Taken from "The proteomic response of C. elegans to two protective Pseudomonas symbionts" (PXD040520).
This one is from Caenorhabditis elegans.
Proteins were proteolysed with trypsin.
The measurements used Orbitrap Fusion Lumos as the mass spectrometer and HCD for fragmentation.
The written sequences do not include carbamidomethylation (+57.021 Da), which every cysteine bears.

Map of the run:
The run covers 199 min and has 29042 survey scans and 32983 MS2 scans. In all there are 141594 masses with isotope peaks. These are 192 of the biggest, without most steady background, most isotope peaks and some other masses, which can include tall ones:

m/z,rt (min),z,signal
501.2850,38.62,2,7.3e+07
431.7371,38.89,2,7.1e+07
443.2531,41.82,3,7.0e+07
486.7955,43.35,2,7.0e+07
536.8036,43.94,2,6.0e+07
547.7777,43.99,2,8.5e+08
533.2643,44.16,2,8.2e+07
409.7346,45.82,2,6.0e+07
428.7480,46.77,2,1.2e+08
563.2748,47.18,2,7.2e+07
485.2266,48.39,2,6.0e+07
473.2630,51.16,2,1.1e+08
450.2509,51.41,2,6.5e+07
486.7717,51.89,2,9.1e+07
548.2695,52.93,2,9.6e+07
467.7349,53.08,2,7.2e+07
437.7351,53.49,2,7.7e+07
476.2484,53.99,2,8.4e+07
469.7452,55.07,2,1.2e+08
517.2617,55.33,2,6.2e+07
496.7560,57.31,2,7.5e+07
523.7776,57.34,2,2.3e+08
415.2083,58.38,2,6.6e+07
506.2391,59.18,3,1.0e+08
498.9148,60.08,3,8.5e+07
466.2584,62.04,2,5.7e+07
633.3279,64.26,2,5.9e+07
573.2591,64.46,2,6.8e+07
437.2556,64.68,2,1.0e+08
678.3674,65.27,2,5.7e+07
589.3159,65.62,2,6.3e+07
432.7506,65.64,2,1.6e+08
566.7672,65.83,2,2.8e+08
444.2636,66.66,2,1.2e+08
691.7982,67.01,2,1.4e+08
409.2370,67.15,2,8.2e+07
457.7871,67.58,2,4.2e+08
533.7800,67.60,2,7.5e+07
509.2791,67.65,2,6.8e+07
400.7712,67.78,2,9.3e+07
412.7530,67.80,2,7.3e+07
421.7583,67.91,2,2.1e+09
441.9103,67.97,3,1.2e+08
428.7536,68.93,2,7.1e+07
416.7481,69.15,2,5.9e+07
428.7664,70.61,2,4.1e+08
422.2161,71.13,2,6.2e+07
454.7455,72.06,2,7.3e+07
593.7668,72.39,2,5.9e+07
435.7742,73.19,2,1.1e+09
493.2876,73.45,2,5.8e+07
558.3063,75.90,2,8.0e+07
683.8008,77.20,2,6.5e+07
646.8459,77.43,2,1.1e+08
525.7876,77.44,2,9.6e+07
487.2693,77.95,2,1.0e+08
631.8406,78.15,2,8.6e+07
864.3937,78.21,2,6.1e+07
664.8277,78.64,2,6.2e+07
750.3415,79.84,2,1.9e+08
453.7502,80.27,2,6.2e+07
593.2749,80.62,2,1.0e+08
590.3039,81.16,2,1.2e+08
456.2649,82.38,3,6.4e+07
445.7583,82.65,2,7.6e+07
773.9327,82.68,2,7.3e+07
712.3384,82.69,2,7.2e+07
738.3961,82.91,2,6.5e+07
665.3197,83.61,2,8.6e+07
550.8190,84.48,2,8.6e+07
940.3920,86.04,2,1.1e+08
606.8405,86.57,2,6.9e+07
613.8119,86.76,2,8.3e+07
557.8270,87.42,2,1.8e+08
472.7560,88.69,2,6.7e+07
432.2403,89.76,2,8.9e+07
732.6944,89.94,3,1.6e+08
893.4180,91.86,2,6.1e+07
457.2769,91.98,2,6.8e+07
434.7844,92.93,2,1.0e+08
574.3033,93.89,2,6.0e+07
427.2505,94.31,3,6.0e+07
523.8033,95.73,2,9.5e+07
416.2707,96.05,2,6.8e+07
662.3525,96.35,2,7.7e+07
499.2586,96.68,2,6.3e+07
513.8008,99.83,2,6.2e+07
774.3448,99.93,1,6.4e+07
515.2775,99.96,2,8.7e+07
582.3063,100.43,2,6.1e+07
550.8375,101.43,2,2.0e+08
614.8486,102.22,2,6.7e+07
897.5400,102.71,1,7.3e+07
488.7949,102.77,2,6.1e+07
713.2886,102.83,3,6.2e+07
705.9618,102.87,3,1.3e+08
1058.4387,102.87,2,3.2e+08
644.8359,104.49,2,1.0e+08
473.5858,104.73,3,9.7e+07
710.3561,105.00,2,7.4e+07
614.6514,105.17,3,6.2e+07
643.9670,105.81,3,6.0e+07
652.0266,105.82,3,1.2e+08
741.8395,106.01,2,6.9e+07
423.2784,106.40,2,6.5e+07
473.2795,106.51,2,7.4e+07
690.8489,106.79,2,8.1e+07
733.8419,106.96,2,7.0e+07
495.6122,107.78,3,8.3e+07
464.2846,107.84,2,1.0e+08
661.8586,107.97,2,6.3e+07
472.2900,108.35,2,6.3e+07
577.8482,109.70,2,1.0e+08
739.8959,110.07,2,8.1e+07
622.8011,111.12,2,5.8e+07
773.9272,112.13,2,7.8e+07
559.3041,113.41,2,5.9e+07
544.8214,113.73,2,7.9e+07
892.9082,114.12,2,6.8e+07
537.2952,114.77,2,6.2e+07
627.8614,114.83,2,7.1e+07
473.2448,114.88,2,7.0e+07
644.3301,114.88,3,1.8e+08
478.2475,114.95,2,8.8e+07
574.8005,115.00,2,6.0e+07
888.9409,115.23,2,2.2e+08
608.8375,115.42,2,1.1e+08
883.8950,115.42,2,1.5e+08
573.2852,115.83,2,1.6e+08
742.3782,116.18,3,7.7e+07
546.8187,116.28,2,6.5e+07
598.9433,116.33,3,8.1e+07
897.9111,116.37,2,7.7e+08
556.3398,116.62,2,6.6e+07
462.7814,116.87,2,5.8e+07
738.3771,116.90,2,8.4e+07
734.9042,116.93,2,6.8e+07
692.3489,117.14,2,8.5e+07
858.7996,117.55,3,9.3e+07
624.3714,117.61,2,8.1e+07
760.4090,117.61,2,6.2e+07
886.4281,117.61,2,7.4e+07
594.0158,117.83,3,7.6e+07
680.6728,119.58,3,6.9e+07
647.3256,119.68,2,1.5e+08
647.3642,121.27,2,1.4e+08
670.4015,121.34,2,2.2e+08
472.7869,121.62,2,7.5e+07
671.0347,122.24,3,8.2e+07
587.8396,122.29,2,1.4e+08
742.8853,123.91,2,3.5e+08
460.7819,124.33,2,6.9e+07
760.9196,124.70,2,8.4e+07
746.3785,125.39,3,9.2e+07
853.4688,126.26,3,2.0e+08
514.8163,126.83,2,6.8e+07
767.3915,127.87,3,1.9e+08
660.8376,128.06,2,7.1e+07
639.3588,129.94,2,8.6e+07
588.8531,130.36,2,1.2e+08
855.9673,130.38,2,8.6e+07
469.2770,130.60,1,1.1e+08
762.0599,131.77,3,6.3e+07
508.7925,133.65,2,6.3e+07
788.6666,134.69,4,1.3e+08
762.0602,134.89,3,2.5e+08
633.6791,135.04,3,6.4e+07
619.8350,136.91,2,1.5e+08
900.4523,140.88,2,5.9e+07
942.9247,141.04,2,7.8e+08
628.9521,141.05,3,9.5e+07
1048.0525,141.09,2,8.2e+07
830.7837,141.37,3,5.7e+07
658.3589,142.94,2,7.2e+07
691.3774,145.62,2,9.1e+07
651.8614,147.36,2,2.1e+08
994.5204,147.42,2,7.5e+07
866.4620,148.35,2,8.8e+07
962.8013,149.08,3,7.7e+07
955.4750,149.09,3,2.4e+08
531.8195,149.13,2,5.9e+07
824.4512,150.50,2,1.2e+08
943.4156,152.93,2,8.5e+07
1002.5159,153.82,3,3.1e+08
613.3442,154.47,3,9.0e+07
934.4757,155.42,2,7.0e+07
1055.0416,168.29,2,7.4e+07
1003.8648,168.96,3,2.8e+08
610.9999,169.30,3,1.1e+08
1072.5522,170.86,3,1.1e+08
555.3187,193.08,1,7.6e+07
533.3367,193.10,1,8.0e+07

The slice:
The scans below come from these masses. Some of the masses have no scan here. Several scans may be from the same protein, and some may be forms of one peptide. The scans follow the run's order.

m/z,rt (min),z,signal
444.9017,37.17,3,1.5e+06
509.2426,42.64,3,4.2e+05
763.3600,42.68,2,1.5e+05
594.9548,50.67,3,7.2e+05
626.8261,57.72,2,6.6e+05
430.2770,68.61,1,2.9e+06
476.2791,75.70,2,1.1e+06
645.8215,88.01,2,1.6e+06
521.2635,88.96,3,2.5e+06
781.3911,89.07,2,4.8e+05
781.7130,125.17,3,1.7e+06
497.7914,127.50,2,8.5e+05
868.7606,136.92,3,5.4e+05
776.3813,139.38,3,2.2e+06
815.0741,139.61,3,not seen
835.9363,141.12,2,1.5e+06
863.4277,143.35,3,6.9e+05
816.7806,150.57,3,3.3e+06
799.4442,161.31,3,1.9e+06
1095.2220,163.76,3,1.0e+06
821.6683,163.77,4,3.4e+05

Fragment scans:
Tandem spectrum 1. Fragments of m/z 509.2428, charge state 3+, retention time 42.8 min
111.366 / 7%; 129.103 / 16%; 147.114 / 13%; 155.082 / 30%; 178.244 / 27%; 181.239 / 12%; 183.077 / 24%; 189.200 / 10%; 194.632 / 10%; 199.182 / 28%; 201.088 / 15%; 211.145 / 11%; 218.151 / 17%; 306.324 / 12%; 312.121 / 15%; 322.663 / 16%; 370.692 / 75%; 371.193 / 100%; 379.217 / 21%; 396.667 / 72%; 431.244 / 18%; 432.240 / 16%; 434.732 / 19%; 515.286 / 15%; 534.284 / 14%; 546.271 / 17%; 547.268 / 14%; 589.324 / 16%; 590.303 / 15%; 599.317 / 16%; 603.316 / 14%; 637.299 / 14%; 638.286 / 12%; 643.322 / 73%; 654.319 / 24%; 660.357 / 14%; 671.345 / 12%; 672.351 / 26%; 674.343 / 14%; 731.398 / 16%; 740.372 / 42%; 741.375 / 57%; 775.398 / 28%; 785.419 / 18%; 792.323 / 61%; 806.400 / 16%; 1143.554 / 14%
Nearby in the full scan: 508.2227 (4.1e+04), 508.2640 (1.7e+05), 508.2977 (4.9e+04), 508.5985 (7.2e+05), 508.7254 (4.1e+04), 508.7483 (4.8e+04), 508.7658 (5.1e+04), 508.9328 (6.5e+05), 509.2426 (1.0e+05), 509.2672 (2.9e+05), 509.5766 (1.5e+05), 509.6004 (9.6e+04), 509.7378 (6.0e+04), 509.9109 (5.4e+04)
Peptide call: EAEEAQHAALEEAK
Certainty: confident, 99%
Assigned peaks:
* 183.077 = b2-18
* 654.319 = y12-18^2+
* 434.732 = y8^2+
* 218.151 = y2
* 589.324 = y5
* 731.398 = y7
* 129.103 = y1-18
* 201.088 = b2
* 312.121 = b3-18
* 660.357 = y6
* 534.284 = y10^2+
* 147.114 = y1

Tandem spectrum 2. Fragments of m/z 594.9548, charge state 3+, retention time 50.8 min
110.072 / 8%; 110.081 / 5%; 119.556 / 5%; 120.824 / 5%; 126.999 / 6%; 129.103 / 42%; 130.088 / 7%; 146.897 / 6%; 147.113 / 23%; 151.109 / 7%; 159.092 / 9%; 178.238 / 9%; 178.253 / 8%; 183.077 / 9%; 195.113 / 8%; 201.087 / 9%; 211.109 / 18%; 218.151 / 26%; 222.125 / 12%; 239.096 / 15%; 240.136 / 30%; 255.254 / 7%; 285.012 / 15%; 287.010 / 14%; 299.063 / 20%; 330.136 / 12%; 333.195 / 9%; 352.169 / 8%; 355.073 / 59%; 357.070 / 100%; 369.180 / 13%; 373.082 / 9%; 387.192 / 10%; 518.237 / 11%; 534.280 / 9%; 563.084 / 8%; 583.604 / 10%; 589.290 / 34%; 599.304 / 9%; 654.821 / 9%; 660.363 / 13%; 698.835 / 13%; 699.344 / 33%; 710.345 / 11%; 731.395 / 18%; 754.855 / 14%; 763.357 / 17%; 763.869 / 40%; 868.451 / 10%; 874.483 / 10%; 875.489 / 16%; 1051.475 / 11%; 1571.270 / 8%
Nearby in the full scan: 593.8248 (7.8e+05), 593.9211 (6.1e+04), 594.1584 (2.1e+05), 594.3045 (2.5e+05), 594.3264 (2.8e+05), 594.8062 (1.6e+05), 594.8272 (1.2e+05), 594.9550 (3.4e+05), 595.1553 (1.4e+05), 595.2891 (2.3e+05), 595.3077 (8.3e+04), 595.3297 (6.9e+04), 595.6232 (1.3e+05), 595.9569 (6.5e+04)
Compared with scan 1, the neutral mass is about 257.14 Da heavier. The peaks in common include scan 1's y1, y2, y6, y7 and y10^2+.
Peptide call: EKEAEEAQHAALEEAK
Certainty: confident, 99%
Assigned peaks:
* 129.103 = y1-18
* 589.290 = precursor-17^3+
* 240.136 = b2-18
* 218.151 = y2
* 147.113 = y1
* 731.395 = y7
* 763.357 = y14^2+
* 754.855 = y14-17^2+
* 369.180 = b3-18
* 660.363 = y6
* 698.835 = y13^2+
* 868.451 = y8
* 387.192 = b3
* 534.280 = y10^2+
* 110.072 = immonium H
* 130.088 = y1-17

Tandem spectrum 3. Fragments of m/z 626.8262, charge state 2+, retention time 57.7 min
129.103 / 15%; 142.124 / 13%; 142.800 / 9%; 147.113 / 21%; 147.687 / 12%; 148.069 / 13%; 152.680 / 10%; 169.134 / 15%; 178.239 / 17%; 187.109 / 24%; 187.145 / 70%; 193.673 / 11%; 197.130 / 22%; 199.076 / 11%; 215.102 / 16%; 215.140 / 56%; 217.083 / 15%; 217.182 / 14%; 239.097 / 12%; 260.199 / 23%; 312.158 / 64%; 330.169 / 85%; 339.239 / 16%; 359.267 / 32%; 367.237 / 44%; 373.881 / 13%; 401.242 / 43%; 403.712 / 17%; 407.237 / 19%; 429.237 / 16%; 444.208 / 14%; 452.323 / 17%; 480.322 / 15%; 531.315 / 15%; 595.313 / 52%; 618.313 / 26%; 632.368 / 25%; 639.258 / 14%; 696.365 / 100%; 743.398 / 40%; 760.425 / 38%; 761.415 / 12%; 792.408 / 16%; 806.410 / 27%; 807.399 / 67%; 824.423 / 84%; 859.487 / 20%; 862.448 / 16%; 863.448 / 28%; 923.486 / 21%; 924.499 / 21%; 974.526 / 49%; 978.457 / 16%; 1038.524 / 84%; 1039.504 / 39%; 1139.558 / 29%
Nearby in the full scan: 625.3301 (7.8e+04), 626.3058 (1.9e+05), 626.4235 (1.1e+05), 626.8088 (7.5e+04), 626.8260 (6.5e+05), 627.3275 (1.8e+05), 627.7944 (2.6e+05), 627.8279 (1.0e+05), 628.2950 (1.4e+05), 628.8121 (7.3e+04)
Peptide call: LTDVQTSTM[+15.9949]IK
Certainty: confident, 99%
Assigned peaks:
* 696.365 = y6
* 330.169 = b3
* 1038.524 = y9
* 824.423 = y7
* 187.145 = a2
* 807.399 = y7-17
* 312.158 = b3-18
* 215.140 = b2
* 595.313 = y5
* 974.526 = y9-64
* 401.242 = a4
* 760.425 = y7-64
* 1139.558 = y10
* 806.410 = y7-18
* 618.313 = precursor-17^2+
* 632.368 = y6-64
* 187.109 = DV-28 internal
* 260.199 = y2
* 197.130 = b2-18
* 147.113 = y1
* 923.486 = y8
* 859.487 = y8-64
* 407.237 = y3
* 403.712 = y7-18^2+
* 429.237 = b4
* 215.102 = DV internal
* 129.103 = y1-18
* 217.083 = TD internal
* 531.315 = y5-64
* 444.208 = TDVQ internal

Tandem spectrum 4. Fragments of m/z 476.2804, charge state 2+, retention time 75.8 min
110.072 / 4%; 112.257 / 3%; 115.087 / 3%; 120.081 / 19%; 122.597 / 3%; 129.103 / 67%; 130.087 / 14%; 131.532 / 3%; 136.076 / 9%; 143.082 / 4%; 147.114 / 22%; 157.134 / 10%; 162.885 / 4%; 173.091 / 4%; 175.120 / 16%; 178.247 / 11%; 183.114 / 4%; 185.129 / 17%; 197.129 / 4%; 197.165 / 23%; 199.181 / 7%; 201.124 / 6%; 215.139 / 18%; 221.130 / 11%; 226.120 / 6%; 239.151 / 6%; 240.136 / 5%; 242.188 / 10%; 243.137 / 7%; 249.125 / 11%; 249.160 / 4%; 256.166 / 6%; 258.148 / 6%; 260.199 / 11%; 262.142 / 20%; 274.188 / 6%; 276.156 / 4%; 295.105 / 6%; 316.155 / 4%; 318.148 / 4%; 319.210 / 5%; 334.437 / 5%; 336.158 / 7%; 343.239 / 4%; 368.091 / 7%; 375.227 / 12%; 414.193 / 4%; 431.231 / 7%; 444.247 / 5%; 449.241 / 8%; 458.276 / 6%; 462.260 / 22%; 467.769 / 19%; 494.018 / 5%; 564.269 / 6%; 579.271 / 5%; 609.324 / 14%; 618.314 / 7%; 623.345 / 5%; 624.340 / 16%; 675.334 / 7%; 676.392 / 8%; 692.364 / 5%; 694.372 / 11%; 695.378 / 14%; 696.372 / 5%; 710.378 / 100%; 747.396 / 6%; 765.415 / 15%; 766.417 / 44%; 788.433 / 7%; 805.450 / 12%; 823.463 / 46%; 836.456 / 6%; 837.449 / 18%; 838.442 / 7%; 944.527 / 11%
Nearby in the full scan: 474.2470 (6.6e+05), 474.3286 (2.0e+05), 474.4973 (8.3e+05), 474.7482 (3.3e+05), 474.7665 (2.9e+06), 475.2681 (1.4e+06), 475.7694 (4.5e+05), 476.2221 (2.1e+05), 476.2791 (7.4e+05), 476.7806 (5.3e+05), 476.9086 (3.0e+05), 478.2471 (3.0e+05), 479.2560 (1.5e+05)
Peptide call: KITFSLDK
Certainty: confident, 99%
Assigned peaks:
* 710.378 = y6
* 129.103 = y1-18
* 823.463 = y7
* 147.114 = y1
* 462.260 = y4
* 262.142 = y2
* 467.769 = precursor-17^2+
* 120.081 = immonium F
* 609.324 = y5
* 130.087 = y1-17
* 375.227 = y3
* 805.450 = b7
* 242.188 = b2
* 449.241 = ITFS internal
* 788.433 = b7-17
* 336.158 = TFS internal
* 692.364 = y6-18
* 444.247 = y4-18
* 318.148 = TFS-18 internal
* 316.155 = SLD internal
* 343.239 = b3

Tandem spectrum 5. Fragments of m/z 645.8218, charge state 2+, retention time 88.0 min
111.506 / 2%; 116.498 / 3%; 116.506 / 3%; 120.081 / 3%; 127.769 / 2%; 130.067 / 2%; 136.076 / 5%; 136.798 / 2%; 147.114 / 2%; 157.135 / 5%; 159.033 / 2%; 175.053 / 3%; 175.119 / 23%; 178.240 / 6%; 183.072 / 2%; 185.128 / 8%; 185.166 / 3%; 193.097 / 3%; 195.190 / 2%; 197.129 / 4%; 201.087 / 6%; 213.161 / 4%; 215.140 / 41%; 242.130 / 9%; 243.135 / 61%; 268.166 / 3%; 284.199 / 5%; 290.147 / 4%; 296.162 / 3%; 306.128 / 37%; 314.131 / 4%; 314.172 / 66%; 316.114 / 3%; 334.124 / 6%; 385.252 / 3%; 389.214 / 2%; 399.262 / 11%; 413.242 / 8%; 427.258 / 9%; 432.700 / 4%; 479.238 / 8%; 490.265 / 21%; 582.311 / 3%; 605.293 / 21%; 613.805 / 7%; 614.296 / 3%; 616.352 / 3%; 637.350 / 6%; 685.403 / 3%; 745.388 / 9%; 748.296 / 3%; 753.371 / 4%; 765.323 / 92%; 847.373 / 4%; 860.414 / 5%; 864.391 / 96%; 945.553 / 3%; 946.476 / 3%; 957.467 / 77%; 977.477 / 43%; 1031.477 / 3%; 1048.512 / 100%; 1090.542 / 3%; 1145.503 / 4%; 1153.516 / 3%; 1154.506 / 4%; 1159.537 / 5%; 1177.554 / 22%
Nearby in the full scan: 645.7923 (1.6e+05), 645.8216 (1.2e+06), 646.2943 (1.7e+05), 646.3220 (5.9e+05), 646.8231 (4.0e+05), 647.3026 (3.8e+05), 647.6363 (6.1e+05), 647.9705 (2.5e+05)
Peptide call: IEALVCDTVDR
Certainty: confident, 99%
Assigned peaks:
* 1048.512 = y9
* 864.391 = y7
* 765.323 = y6
* 314.172 = b3
* 243.135 = b2
* 977.477 = y8
* 215.140 = a2
* 175.119 = y1
* 1177.554 = y10
* 490.265 = y4
* 605.293 = y5
* 399.262 = a4
* 427.258 = b4
* 413.242 = EALV internal
* 185.128 = AL internal
* 201.087 = EA internal
* 284.199 = ALV internal
* 1159.537 = y10-18
* 157.135 = AL-28 internal
* 432.700 = y7^2+
* 290.147 = y2
* 847.373 = y7-17
* 213.161 = LV internal
* 185.166 = LV-28 internal
* 748.296 = y6-17
* 296.162 = b3-18
* 389.214 = y3

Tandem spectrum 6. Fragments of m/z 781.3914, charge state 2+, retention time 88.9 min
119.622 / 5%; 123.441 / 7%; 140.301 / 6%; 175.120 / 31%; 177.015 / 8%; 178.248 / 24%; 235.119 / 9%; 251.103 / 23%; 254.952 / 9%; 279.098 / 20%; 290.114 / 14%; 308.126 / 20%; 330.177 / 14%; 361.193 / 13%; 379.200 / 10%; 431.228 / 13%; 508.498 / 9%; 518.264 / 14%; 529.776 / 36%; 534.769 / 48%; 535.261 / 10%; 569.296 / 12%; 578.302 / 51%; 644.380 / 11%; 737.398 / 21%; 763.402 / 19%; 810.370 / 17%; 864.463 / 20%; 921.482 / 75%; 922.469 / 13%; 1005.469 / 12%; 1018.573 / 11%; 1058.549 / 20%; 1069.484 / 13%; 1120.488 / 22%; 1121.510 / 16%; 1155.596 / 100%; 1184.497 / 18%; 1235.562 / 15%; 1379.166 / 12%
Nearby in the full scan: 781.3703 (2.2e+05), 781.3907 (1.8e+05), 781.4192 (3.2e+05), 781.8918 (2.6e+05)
Peptide call: YGSVPHGGYGLGLER
Certainty: confident, 99%
Assigned peaks:
* 1155.596 = y11
* 921.482 = y9
* 578.302 = y11^2+
* 529.776 = y10^2+
* 175.120 = y1
* 308.126 = b3
* 864.463 = y8
* 1058.549 = y10
* 290.114 = b3-18
* 569.296 = y11-18^2+
* 644.380 = y6
* 235.119 = PH internal

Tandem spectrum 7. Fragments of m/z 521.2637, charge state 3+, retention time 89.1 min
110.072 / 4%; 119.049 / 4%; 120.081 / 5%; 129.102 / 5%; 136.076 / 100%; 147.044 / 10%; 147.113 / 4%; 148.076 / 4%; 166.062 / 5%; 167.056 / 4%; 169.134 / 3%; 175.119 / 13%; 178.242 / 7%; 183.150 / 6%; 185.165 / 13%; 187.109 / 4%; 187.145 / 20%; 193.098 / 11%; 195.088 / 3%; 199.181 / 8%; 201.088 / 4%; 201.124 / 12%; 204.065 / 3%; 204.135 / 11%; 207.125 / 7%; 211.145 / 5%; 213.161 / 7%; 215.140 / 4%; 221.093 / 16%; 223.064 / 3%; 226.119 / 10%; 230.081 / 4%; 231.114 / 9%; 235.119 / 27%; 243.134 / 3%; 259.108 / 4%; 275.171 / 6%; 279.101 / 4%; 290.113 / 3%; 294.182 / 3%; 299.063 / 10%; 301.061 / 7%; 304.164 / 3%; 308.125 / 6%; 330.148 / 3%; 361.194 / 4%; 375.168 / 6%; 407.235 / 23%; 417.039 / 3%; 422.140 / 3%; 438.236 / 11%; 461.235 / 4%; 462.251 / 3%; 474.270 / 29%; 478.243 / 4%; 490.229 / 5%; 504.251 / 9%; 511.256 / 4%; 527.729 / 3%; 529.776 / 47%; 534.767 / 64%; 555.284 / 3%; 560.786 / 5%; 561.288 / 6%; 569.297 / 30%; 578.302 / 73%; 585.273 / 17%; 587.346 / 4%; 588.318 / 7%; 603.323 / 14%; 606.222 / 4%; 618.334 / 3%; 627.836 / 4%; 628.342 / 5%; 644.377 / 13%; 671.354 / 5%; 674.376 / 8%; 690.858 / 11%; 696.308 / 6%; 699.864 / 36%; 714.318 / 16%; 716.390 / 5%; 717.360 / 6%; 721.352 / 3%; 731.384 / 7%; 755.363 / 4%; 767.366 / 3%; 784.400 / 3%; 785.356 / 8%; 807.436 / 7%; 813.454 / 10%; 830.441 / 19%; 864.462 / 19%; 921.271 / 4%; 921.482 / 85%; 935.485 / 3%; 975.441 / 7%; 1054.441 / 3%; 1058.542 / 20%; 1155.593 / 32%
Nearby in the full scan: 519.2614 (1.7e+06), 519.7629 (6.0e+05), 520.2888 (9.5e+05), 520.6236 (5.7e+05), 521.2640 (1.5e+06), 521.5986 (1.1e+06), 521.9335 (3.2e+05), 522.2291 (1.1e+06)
The same neutral mass as scan 6, at another charge and at about the same time. Shared peaks include that scan's y1, y6, y8, y9, y10, y10^2+, y11 and y11^2+.
Peptide call: YGSVPHGGYGLGLER
Certainty: confident, 99%
Assigned peaks:
* 136.076 = immonium Y
* 921.482 = y9
* 578.302 = y11^2+
* 529.776 = y10^2+
* 699.864 = y14^2+
* 1155.593 = y11
* 569.297 = y11-18^2+
* 474.270 = y4
* 235.119 = PH internal
* 1058.542 = y10
* 864.462 = y8
* 221.093 = b2
* 644.377 = y6
* 175.119 = y1
* 193.098 = a2
* 690.858 = y14-18^2+
* 504.251 = b5
* 975.441 = b10
* 807.436 = y7
* 207.125 = PH-28 internal
* 308.125 = b3
* 671.354 = y13^2+
* 628.342 = y12^2+ iso1
* 627.836 = y12^2+
* 215.140 = LE-28 internal
* 110.072 = immonium H
* 755.363 = b8
* 587.346 = y5
* 187.109 = SV internal
* 195.088 = HG internal
* 304.164 = y2
* 290.113 = b3-18
* 243.134 = LE internal
* 294.182 = y5^2+

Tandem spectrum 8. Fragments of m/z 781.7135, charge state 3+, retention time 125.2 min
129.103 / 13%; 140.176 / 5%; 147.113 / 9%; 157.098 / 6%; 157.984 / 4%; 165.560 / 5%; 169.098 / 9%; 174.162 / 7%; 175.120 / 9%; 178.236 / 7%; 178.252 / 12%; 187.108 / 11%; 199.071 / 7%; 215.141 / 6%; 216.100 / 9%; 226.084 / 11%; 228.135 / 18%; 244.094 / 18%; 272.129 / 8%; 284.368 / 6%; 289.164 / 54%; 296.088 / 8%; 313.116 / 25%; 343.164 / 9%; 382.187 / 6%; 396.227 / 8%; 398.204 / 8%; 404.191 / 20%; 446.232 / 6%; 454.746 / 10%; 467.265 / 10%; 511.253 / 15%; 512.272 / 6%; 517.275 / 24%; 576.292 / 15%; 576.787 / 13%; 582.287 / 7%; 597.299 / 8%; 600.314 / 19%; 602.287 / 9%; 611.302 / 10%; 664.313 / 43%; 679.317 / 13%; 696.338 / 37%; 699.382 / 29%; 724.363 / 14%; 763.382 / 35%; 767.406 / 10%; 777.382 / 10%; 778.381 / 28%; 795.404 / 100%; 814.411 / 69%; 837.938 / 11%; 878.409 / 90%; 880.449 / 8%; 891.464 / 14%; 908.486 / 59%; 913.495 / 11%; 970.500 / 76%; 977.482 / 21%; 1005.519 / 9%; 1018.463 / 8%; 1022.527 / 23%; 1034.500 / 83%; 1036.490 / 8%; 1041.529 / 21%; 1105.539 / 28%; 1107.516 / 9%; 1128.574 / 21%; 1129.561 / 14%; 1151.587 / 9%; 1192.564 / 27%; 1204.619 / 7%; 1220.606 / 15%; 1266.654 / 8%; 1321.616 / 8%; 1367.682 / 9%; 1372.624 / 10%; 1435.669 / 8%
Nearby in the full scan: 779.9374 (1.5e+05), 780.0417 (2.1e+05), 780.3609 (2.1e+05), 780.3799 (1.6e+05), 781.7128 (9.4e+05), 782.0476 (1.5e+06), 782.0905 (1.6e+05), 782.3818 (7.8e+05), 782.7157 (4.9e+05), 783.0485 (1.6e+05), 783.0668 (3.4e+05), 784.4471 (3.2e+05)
Peptide call: APAGGIDNVLNESAGVDVM[+15.9949]LDNR
Certainty: confident, 98%
Assigned peaks:
* 795.404 = b9
* 878.409 = y7
* 1034.500 = y9
* 970.500 = y9-64
* 814.411 = y7-64
* 908.486 = b10
* 289.164 = y2
* 664.313 = y5
* 696.338 = b8
* 763.382 = y6
* 699.382 = y6-64
* 1105.539 = y10
* 778.381 = b9-17
* 1192.564 = y11
* 517.275 = y4
* 1022.527 = b11
* 1128.574 = y11-64
* 977.482 = y8
* 404.191 = y3
* 600.314 = y5-64
* 244.094 = NE internal
* 228.135 = LN internal
* 1220.606 = b13-18
* 511.253 = PAGGID internal
* 891.464 = b10-17
* 129.103 = GV-28 internal
* 679.317 = b8-17
* 226.084 = NE-18 internal
* 467.265 = b6
* 767.406 = a9
* 1005.519 = b11-17
* 1151.587 = b12
* 175.120 = y1
* 169.098 = b2
* 216.100 = SAG internal
* 343.164 = IDN internal
* 1321.616 = y12
* 1435.669 = y13
* 396.227 = PAGGI internal
* 582.287 = b7
* 157.098 = GV internal

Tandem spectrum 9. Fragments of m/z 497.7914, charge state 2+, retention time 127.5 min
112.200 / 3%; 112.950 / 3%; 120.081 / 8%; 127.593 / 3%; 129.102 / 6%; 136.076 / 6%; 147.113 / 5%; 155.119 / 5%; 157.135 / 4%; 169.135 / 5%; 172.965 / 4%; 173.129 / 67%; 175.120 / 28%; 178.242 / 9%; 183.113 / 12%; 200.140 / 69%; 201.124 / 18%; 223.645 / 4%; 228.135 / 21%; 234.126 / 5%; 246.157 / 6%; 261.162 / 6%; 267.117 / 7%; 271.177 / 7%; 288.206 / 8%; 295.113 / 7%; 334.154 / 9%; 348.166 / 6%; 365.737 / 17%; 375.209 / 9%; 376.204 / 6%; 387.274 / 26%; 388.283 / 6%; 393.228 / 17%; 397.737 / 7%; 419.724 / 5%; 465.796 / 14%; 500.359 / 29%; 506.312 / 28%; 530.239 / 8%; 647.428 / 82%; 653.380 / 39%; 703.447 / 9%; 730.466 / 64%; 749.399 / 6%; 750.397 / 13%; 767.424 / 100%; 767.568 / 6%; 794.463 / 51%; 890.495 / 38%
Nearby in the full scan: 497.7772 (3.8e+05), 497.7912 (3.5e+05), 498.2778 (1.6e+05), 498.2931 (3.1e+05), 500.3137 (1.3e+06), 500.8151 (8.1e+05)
Peptide call: SLM[+15.9949]FLVLR
Certainty: confident, 99%
Assigned peaks:
* 647.428 = y5
* 173.129 = a2
* 730.466 = y6-64
* 794.463 = y6
* 500.359 = y4
* 175.120 = y1
* 387.274 = y3
* 201.124 = b2
* 365.737 = y6-64^2+
* 465.796 = precursor-64^2+
* 183.113 = b2-18
* 288.206 = y2
* 120.081 = immonium F
* 397.737 = y6^2+
* 271.177 = y2-17
* 348.166 = b3

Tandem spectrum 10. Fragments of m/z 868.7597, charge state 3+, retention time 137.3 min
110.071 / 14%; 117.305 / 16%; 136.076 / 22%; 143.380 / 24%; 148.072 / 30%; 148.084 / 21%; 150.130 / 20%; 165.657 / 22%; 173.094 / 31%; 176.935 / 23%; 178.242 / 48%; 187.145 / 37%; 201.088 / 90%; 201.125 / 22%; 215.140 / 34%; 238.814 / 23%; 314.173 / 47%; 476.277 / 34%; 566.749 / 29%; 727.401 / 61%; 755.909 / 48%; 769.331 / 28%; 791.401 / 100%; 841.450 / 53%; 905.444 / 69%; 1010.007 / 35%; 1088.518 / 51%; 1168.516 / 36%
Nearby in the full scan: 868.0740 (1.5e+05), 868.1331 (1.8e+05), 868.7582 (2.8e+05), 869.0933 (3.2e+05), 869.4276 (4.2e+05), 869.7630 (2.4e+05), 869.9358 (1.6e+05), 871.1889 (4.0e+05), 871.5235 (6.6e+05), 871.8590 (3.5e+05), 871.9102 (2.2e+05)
Peptide call: AELSADPFAHEFGITINPAM[+15.9949]TEVK
Certainty: probable, 90%
Assigned peaks:
* 791.401 = y7
* 201.088 = b2
* 905.444 = y8
* 727.401 = y7-64
* 841.450 = y8-64
* 314.173 = b3
* 476.277 = y4
* 173.094 = a2
* 110.071 = immonium H

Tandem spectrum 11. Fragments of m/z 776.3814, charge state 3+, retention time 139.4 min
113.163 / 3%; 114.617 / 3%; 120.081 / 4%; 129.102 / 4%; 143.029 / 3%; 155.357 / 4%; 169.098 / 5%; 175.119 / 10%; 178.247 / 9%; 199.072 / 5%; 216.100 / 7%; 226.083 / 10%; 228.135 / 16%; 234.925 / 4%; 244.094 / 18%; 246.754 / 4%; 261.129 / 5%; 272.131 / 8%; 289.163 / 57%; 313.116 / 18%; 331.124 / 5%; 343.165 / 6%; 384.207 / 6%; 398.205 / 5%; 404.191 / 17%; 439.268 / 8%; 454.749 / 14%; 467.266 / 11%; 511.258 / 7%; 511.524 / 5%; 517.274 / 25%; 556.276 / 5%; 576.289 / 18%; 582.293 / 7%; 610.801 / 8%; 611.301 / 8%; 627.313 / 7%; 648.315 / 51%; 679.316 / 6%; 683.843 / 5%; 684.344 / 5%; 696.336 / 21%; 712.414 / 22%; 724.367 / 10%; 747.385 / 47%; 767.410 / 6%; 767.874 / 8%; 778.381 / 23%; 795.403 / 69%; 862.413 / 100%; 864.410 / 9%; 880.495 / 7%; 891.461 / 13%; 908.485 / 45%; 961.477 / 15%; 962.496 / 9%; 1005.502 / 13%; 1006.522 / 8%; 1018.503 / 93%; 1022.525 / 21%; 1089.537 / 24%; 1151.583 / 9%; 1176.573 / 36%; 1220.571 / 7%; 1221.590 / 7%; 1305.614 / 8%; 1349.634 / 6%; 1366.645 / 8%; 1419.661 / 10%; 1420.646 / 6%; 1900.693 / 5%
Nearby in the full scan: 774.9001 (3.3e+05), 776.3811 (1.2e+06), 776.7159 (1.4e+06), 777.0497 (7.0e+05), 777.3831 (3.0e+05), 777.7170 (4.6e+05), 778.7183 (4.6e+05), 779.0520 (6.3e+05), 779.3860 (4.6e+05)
Compared with scan 8, the neutral mass is about 16.00 Da lighter. Recurring here: scan 8's b9, b10, b11, b12, y1, y2, y3 and y4. Moved by the same mass: scan 8's y5 to 648.315, y6 to 747.385, y7 to 862.413, y8 to 961.477, y9 to 1018.503.
Peptide call: APAGGIDNVLNESAGVDVMLDNR
Certainty: confident, 98%
Assigned peaks:
* 862.413 = y7
* 1018.503 = y9
* 795.403 = b9
* 289.163 = y2
* 648.315 = y5
* 747.385 = y6
* 908.485 = b10
* 1176.573 = y11
* 517.274 = y4
* 1089.537 = y10
* 778.381 = b9-17
* 1022.525 = b11
* 696.336 = b8
* 244.094 = NE internal
* 313.116 = NES-18 internal
* 404.191 = y3
* 228.135 = LN internal
* 961.477 = y8
* 1005.502 = b11-17
* 891.461 = b10-17
* 467.266 = b6
* 175.119 = y1
* 1419.661 = y13
* 226.083 = NE-18 internal
* 1151.583 = b12
* 439.268 = a6
* 1305.614 = y12
* 216.100 = SAG internal
* 1221.590 = b13-17
* 880.495 = a10
* 582.293 = b7
* 1349.634 = b15-17
* 343.165 = IDN internal
* 767.410 = a9
* 331.124 = NES internal
* 169.098 = b2

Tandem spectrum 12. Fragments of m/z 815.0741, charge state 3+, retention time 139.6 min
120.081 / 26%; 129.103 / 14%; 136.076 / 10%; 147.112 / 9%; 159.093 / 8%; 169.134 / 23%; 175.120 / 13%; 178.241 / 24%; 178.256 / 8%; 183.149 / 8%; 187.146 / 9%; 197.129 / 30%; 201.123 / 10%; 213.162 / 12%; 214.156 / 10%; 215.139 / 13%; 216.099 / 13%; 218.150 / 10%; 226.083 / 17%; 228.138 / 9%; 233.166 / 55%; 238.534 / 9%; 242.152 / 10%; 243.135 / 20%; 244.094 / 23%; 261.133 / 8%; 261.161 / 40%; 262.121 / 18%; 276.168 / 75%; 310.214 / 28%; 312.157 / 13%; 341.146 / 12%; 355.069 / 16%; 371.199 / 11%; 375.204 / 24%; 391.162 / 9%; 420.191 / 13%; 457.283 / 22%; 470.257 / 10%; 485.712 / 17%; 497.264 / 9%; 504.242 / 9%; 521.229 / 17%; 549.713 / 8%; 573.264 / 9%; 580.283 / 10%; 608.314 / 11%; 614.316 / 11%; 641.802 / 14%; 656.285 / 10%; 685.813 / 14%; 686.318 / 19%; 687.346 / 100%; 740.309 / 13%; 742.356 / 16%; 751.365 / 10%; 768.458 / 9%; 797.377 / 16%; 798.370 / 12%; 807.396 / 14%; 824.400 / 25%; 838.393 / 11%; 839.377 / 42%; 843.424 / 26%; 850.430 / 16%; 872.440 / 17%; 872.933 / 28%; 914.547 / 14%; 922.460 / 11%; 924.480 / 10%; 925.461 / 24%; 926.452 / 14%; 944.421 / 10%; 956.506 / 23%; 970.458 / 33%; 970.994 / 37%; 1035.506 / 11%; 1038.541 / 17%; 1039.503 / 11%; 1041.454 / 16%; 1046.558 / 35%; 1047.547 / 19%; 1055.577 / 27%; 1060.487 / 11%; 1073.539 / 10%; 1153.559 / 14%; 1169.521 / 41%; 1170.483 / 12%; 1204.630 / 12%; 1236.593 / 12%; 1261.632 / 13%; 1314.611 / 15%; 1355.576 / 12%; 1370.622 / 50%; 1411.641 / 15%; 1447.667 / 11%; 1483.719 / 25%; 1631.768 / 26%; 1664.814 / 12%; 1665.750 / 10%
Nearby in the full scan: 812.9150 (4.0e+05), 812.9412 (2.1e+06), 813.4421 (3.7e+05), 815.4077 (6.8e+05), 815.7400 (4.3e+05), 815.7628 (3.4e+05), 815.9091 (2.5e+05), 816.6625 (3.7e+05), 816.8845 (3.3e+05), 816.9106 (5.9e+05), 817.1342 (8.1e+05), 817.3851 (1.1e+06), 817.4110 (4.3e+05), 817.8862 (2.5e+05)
Peptide call: IFNEPVIFLGCDITHPAAGDTR
Certainty: confident, 99%
Assigned peaks:
* 687.346 = y7
* 276.168 = y2
* 233.166 = a2
* 1370.622 = y13
* 261.161 = b2
* 310.214 = PVI internal
* 120.081 = immonium F
* 1483.719 = y14
* 824.400 = y8
* 925.461 = y9
* 375.204 = b3
* 244.094 = AGD internal
* 457.283 = PVIF internal
* 686.318 = y13^2+ iso1
* 1038.541 = y10
* 872.440 = y16^2+
* 742.356 = y14^2+
* 1153.559 = y11
* 685.813 = y13^2+
* 175.120 = y1
* 216.099 = y4-17^2+
* 341.146 = NEP internal
* 391.162 = FNE internal
* 504.242 = b4
* 573.264 = y6-17

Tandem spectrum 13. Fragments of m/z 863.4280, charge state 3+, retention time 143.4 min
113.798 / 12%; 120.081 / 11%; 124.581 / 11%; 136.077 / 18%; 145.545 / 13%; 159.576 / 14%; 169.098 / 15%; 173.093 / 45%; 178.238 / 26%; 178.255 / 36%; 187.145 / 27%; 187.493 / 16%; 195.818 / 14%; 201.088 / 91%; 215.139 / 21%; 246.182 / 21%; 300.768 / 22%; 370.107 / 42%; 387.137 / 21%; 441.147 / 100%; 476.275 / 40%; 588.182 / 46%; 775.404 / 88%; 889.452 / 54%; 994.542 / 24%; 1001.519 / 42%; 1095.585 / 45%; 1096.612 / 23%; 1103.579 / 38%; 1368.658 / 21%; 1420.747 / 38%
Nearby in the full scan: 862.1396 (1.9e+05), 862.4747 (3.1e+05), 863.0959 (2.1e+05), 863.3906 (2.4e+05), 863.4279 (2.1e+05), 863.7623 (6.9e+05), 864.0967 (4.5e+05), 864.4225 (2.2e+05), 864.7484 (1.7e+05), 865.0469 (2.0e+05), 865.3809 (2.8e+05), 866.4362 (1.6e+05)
Against scan 10, the neutral mass is about 16.00 Da lighter. The peaks in common include that scan's b2 and y4. Moved by the same mass: that scan's y7 to 775.404, y8 to 889.452.
Peptide call: AELSADPFAHEFGITINPAMTEVK
Certainty: probable, 90%
Assigned peaks:
* 201.088 = b2
* 775.404 = y7
* 889.452 = y8
* 173.093 = a2
* 1001.519 = y18^2+
* 476.275 = y4
* 1420.747 = y13
* 1103.579 = y10
* 187.145 = IT-28 internal
* 246.182 = y2
* 215.139 = IT internal
* 169.098 = PA internal
* 120.081 = immonium F

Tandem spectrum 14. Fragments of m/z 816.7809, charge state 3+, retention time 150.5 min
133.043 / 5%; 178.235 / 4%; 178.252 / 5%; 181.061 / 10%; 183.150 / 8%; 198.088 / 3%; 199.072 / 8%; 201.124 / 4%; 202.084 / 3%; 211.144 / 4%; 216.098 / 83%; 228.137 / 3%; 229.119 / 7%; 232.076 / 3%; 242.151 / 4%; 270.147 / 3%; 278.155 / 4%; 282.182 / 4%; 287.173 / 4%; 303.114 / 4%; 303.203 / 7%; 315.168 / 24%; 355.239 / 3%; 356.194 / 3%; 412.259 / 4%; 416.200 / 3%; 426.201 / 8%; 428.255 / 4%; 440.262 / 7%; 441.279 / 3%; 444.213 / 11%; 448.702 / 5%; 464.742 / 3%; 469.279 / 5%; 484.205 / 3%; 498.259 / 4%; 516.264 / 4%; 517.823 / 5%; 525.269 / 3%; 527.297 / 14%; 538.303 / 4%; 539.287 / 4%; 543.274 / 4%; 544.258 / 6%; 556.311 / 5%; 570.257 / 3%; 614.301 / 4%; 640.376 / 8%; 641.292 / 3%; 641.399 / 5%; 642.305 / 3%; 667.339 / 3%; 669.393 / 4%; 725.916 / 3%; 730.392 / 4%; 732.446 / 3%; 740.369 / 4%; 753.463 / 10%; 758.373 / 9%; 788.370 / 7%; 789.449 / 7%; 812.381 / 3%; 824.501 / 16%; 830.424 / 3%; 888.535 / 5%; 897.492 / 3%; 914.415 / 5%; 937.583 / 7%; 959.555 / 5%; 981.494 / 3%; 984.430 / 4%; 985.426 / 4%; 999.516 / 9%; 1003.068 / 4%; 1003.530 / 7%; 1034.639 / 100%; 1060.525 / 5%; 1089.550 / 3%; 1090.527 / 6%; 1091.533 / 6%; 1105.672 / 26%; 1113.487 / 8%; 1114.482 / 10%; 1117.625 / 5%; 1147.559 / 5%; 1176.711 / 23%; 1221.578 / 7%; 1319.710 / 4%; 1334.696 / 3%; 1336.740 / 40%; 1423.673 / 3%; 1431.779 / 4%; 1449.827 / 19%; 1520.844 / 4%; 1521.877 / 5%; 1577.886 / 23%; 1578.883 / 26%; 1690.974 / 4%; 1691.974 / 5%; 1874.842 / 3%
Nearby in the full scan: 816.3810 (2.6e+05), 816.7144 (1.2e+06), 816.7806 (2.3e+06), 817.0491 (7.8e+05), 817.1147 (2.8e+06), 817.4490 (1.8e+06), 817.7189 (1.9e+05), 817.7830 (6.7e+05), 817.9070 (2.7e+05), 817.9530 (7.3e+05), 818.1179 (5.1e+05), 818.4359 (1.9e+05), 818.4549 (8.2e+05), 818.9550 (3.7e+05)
Peptide call: SQVESGGLIGAICAAPIALLSHGVK
Certainty: confident, 99%
Assigned peaks:
* 1034.639 = y10
* 216.098 = b2
* 1336.740 = y13
* 1105.672 = y11
* 1578.883 = y16 iso1
* 315.168 = b3
* 1577.886 = y16
* 1176.711 = y12
* 1449.827 = y14
* 824.501 = y8
* 527.297 = y5
* 444.213 = b4
* 753.463 = y7
* 999.516 = b11
* 758.373 = b8
* 426.201 = b4-18
* 199.072 = b2-17
* 183.150 = PI-28 internal
* 640.376 = y6
* 440.262 = y4
* 789.449 = y16^2+
* 937.583 = y9
* 303.203 = y3
* 229.119 = VE internal
* 1691.974 = y17 iso1
* 959.555 = y20^2+
* 517.823 = y10^2+
* 133.043 = immonium C(cam)
* 1003.068 = y21^2+
* 287.173 = a3
* 201.124 = LS internal
* 282.182 = API internal
* 242.151 = IGA internal
* 211.144 = PI internal
* 1319.710 = y13-17
* 303.114 = CAA internal
* 1690.974 = y17
* 232.076 = CA internal
* 228.137 = QV internal
* 198.088 = b2-18
* 416.200 = AICA internal
* 570.257 = b6-18
* 981.494 = b11-18
* 202.084 = SGG internal

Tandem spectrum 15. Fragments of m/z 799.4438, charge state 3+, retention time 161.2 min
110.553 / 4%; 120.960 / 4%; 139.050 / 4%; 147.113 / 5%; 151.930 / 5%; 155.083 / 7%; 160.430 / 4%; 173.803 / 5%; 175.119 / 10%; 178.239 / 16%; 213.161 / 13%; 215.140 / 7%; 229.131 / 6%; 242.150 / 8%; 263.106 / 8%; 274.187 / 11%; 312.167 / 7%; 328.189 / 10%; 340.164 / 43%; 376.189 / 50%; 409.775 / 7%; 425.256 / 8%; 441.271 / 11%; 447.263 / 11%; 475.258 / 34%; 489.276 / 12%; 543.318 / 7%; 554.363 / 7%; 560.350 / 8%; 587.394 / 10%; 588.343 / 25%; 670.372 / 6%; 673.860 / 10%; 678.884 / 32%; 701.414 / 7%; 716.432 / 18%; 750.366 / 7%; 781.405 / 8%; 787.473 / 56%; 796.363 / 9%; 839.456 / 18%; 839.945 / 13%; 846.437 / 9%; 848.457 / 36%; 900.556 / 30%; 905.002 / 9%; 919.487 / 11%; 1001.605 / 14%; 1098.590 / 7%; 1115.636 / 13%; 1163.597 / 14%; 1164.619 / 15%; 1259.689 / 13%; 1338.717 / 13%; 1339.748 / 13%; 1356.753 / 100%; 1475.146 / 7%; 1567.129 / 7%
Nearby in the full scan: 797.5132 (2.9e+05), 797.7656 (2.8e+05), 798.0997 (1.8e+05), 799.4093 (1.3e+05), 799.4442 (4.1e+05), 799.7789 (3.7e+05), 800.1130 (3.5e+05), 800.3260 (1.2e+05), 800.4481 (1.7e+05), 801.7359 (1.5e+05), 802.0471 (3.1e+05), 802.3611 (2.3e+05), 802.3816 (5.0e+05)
Peptide call: FDIVILPGGQPGSNTLAESLLVR
Certainty: confident, 99%
Assigned peaks:
* 1356.753 = y13
* 787.473 = y7
* 376.189 = b3
* 340.164 = PGGQ internal
* 848.457 = y17^2+
* 475.258 = b4
* 678.884 = y13^2+
* 900.556 = y8
* 588.343 = b5
* 716.432 = y6
* 839.456 = y17-18^2+
* 1001.605 = y9
* 839.945 = y17-17^2+
* 1259.689 = y12
* 1115.636 = y10
* 1339.748 = y13-17
* 213.161 = IV internal
* 447.263 = a4
* 441.271 = DIVI internal
* 274.187 = y2
* 587.394 = y5
* 328.189 = DIV internal
* 175.119 = y1
* 905.002 = y18^2+
* 560.350 = a5
* 263.106 = b2
* 155.083 = PG internal
* 701.414 = b6
* 215.140 = TL internal
* 670.372 = y13-17^2+

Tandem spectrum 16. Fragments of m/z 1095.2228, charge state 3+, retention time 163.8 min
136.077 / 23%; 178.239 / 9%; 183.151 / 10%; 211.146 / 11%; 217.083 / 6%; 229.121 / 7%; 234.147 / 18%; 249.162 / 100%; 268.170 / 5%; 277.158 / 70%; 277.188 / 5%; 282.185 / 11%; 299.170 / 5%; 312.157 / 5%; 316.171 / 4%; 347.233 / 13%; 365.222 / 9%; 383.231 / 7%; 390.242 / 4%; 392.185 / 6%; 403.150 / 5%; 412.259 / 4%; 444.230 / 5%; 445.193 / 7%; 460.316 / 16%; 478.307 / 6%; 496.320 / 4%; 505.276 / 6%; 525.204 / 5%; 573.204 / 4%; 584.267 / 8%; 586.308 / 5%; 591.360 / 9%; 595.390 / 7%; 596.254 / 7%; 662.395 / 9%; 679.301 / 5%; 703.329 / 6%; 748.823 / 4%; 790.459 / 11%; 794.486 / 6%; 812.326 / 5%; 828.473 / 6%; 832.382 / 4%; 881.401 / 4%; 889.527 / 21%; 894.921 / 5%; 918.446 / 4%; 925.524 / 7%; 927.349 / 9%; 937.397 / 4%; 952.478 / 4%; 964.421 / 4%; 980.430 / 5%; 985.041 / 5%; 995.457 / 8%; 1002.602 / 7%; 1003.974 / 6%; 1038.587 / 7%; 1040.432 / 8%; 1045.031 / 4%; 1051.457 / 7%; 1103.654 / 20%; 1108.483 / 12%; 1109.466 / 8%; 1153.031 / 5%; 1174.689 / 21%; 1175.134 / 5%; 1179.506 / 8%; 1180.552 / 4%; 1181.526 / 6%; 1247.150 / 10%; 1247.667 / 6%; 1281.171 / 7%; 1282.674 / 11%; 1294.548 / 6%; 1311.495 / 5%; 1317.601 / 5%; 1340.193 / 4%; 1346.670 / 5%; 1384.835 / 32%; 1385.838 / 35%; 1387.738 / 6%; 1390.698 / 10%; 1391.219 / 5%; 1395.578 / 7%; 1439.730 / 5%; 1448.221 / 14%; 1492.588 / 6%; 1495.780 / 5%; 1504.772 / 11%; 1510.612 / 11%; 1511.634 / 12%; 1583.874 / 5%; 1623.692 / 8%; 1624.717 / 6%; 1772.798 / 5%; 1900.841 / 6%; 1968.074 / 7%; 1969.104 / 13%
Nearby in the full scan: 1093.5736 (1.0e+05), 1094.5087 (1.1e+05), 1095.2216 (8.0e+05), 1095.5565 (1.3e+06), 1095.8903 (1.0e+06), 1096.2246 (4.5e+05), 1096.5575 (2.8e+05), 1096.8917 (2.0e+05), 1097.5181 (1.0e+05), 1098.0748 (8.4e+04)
Peptide call: LYIDTDAGSDQHPGTEAQPLATLVQAMLISK
Certainty: confident, 99%
Assigned peaks:
* 249.162 = a2
* 277.158 = b2
* 1385.838 = y13 iso1
* 1384.835 = y13
* 136.077 = immonium Y
* 889.527 = y8
* 1174.689 = y11
* 1103.654 = y10
* 234.147 = y2
* 460.316 = y4
* 347.233 = y3
* 790.459 = y7
* 282.185 = PLA internal
* 211.146 = PL internal
* 183.151 = PL-28 internal
* 591.360 = y5
* 662.395 = y6
* 1179.506 = b11
* 1002.602 = y9
* 383.231 = PLAT internal
* 229.121 = ID internal
* 1051.457 = b10
* 595.390 = PLATLV internal
* 1968.074 = y19
* 392.185 = YID internal
* 703.329 = b6-18
* 217.083 = DT internal
* 505.276 = b4
* 1495.780 = y29-17^2+
* 444.230 = QAML internal
* 403.150 = DTDA internal
* 496.320 = PLATL internal
* 316.171 = AML internal
* 918.446 = b9-18
* 412.259 = LVQA internal
* 390.242 = b3

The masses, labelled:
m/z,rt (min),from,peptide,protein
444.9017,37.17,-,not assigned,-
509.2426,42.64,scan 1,EAEEAQHAALEEAK,nars-1
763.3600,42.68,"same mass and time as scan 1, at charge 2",EAEEAQHAALEEAK,nars-1
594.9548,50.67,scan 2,EKEAEEAQHAALEEAK,nars-1
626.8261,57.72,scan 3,LTDVQTSTM[+15.9949]IK,alg-2
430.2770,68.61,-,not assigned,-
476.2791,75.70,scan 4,KITFSLDK,nars-1
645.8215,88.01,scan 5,IEALVCDTVDR,nars-1
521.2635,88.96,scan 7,YGSVPHGGYGLGLER,nars-1
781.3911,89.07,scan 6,YGSVPHGGYGLGLER,nars-1
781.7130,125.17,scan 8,APAGGIDNVLNESAGVDVM[+15.9949]LDNR,nars-1
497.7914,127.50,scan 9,SLM[+15.9949]FLVLR,nars-1
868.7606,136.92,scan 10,AELSADPFAHEFGITINPAM[+15.9949]TEVK,alg-2
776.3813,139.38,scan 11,APAGGIDNVLNESAGVDVMLDNR,nars-1
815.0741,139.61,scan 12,IFNEPVIFLGCDITHPAAGDTR,alg-2
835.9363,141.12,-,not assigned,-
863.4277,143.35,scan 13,AELSADPFAHEFGITINPAMTEVK,alg-2
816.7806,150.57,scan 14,SQVESGGLIGAICAAPIALLSHGVK,djr-1.1
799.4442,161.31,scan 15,FDIVILPGGQPGSNTLAESLLVR,djr-1.1
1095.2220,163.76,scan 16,LYIDTDAGSDQHPGTEAQPLATLVQAMLISK,nars-1
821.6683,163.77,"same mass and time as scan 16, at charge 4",LYIDTDAGSDQHPGTEAQPLATLVQAMLISK,nars-1

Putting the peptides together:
- Scans 1, 2, 4, 5, 6, 7, 8, 9, 11 and 16: 8 peptides of Asparagine--tRNA ligase, cytoplasmic (nars-1, Q19722). These scans cover residues 4-34, 80-103, 139-146, 207-229, 350-360 and 505-519 of its 545 residues.
- Scans 3, 10, 12 and 13: 3 peptides of Protein argonaute-1 (alg-2, O16720). These scans cover residues 404-414, 434-457 and 635-656 of its 910 residues.
- Scans 14 and 15: 2 peptides of Glutathione-independent glyoxalase DJR-1.1 (djr-1.1, P90994). These scans cover residues 67-89 and 94-118 of its 187 residues.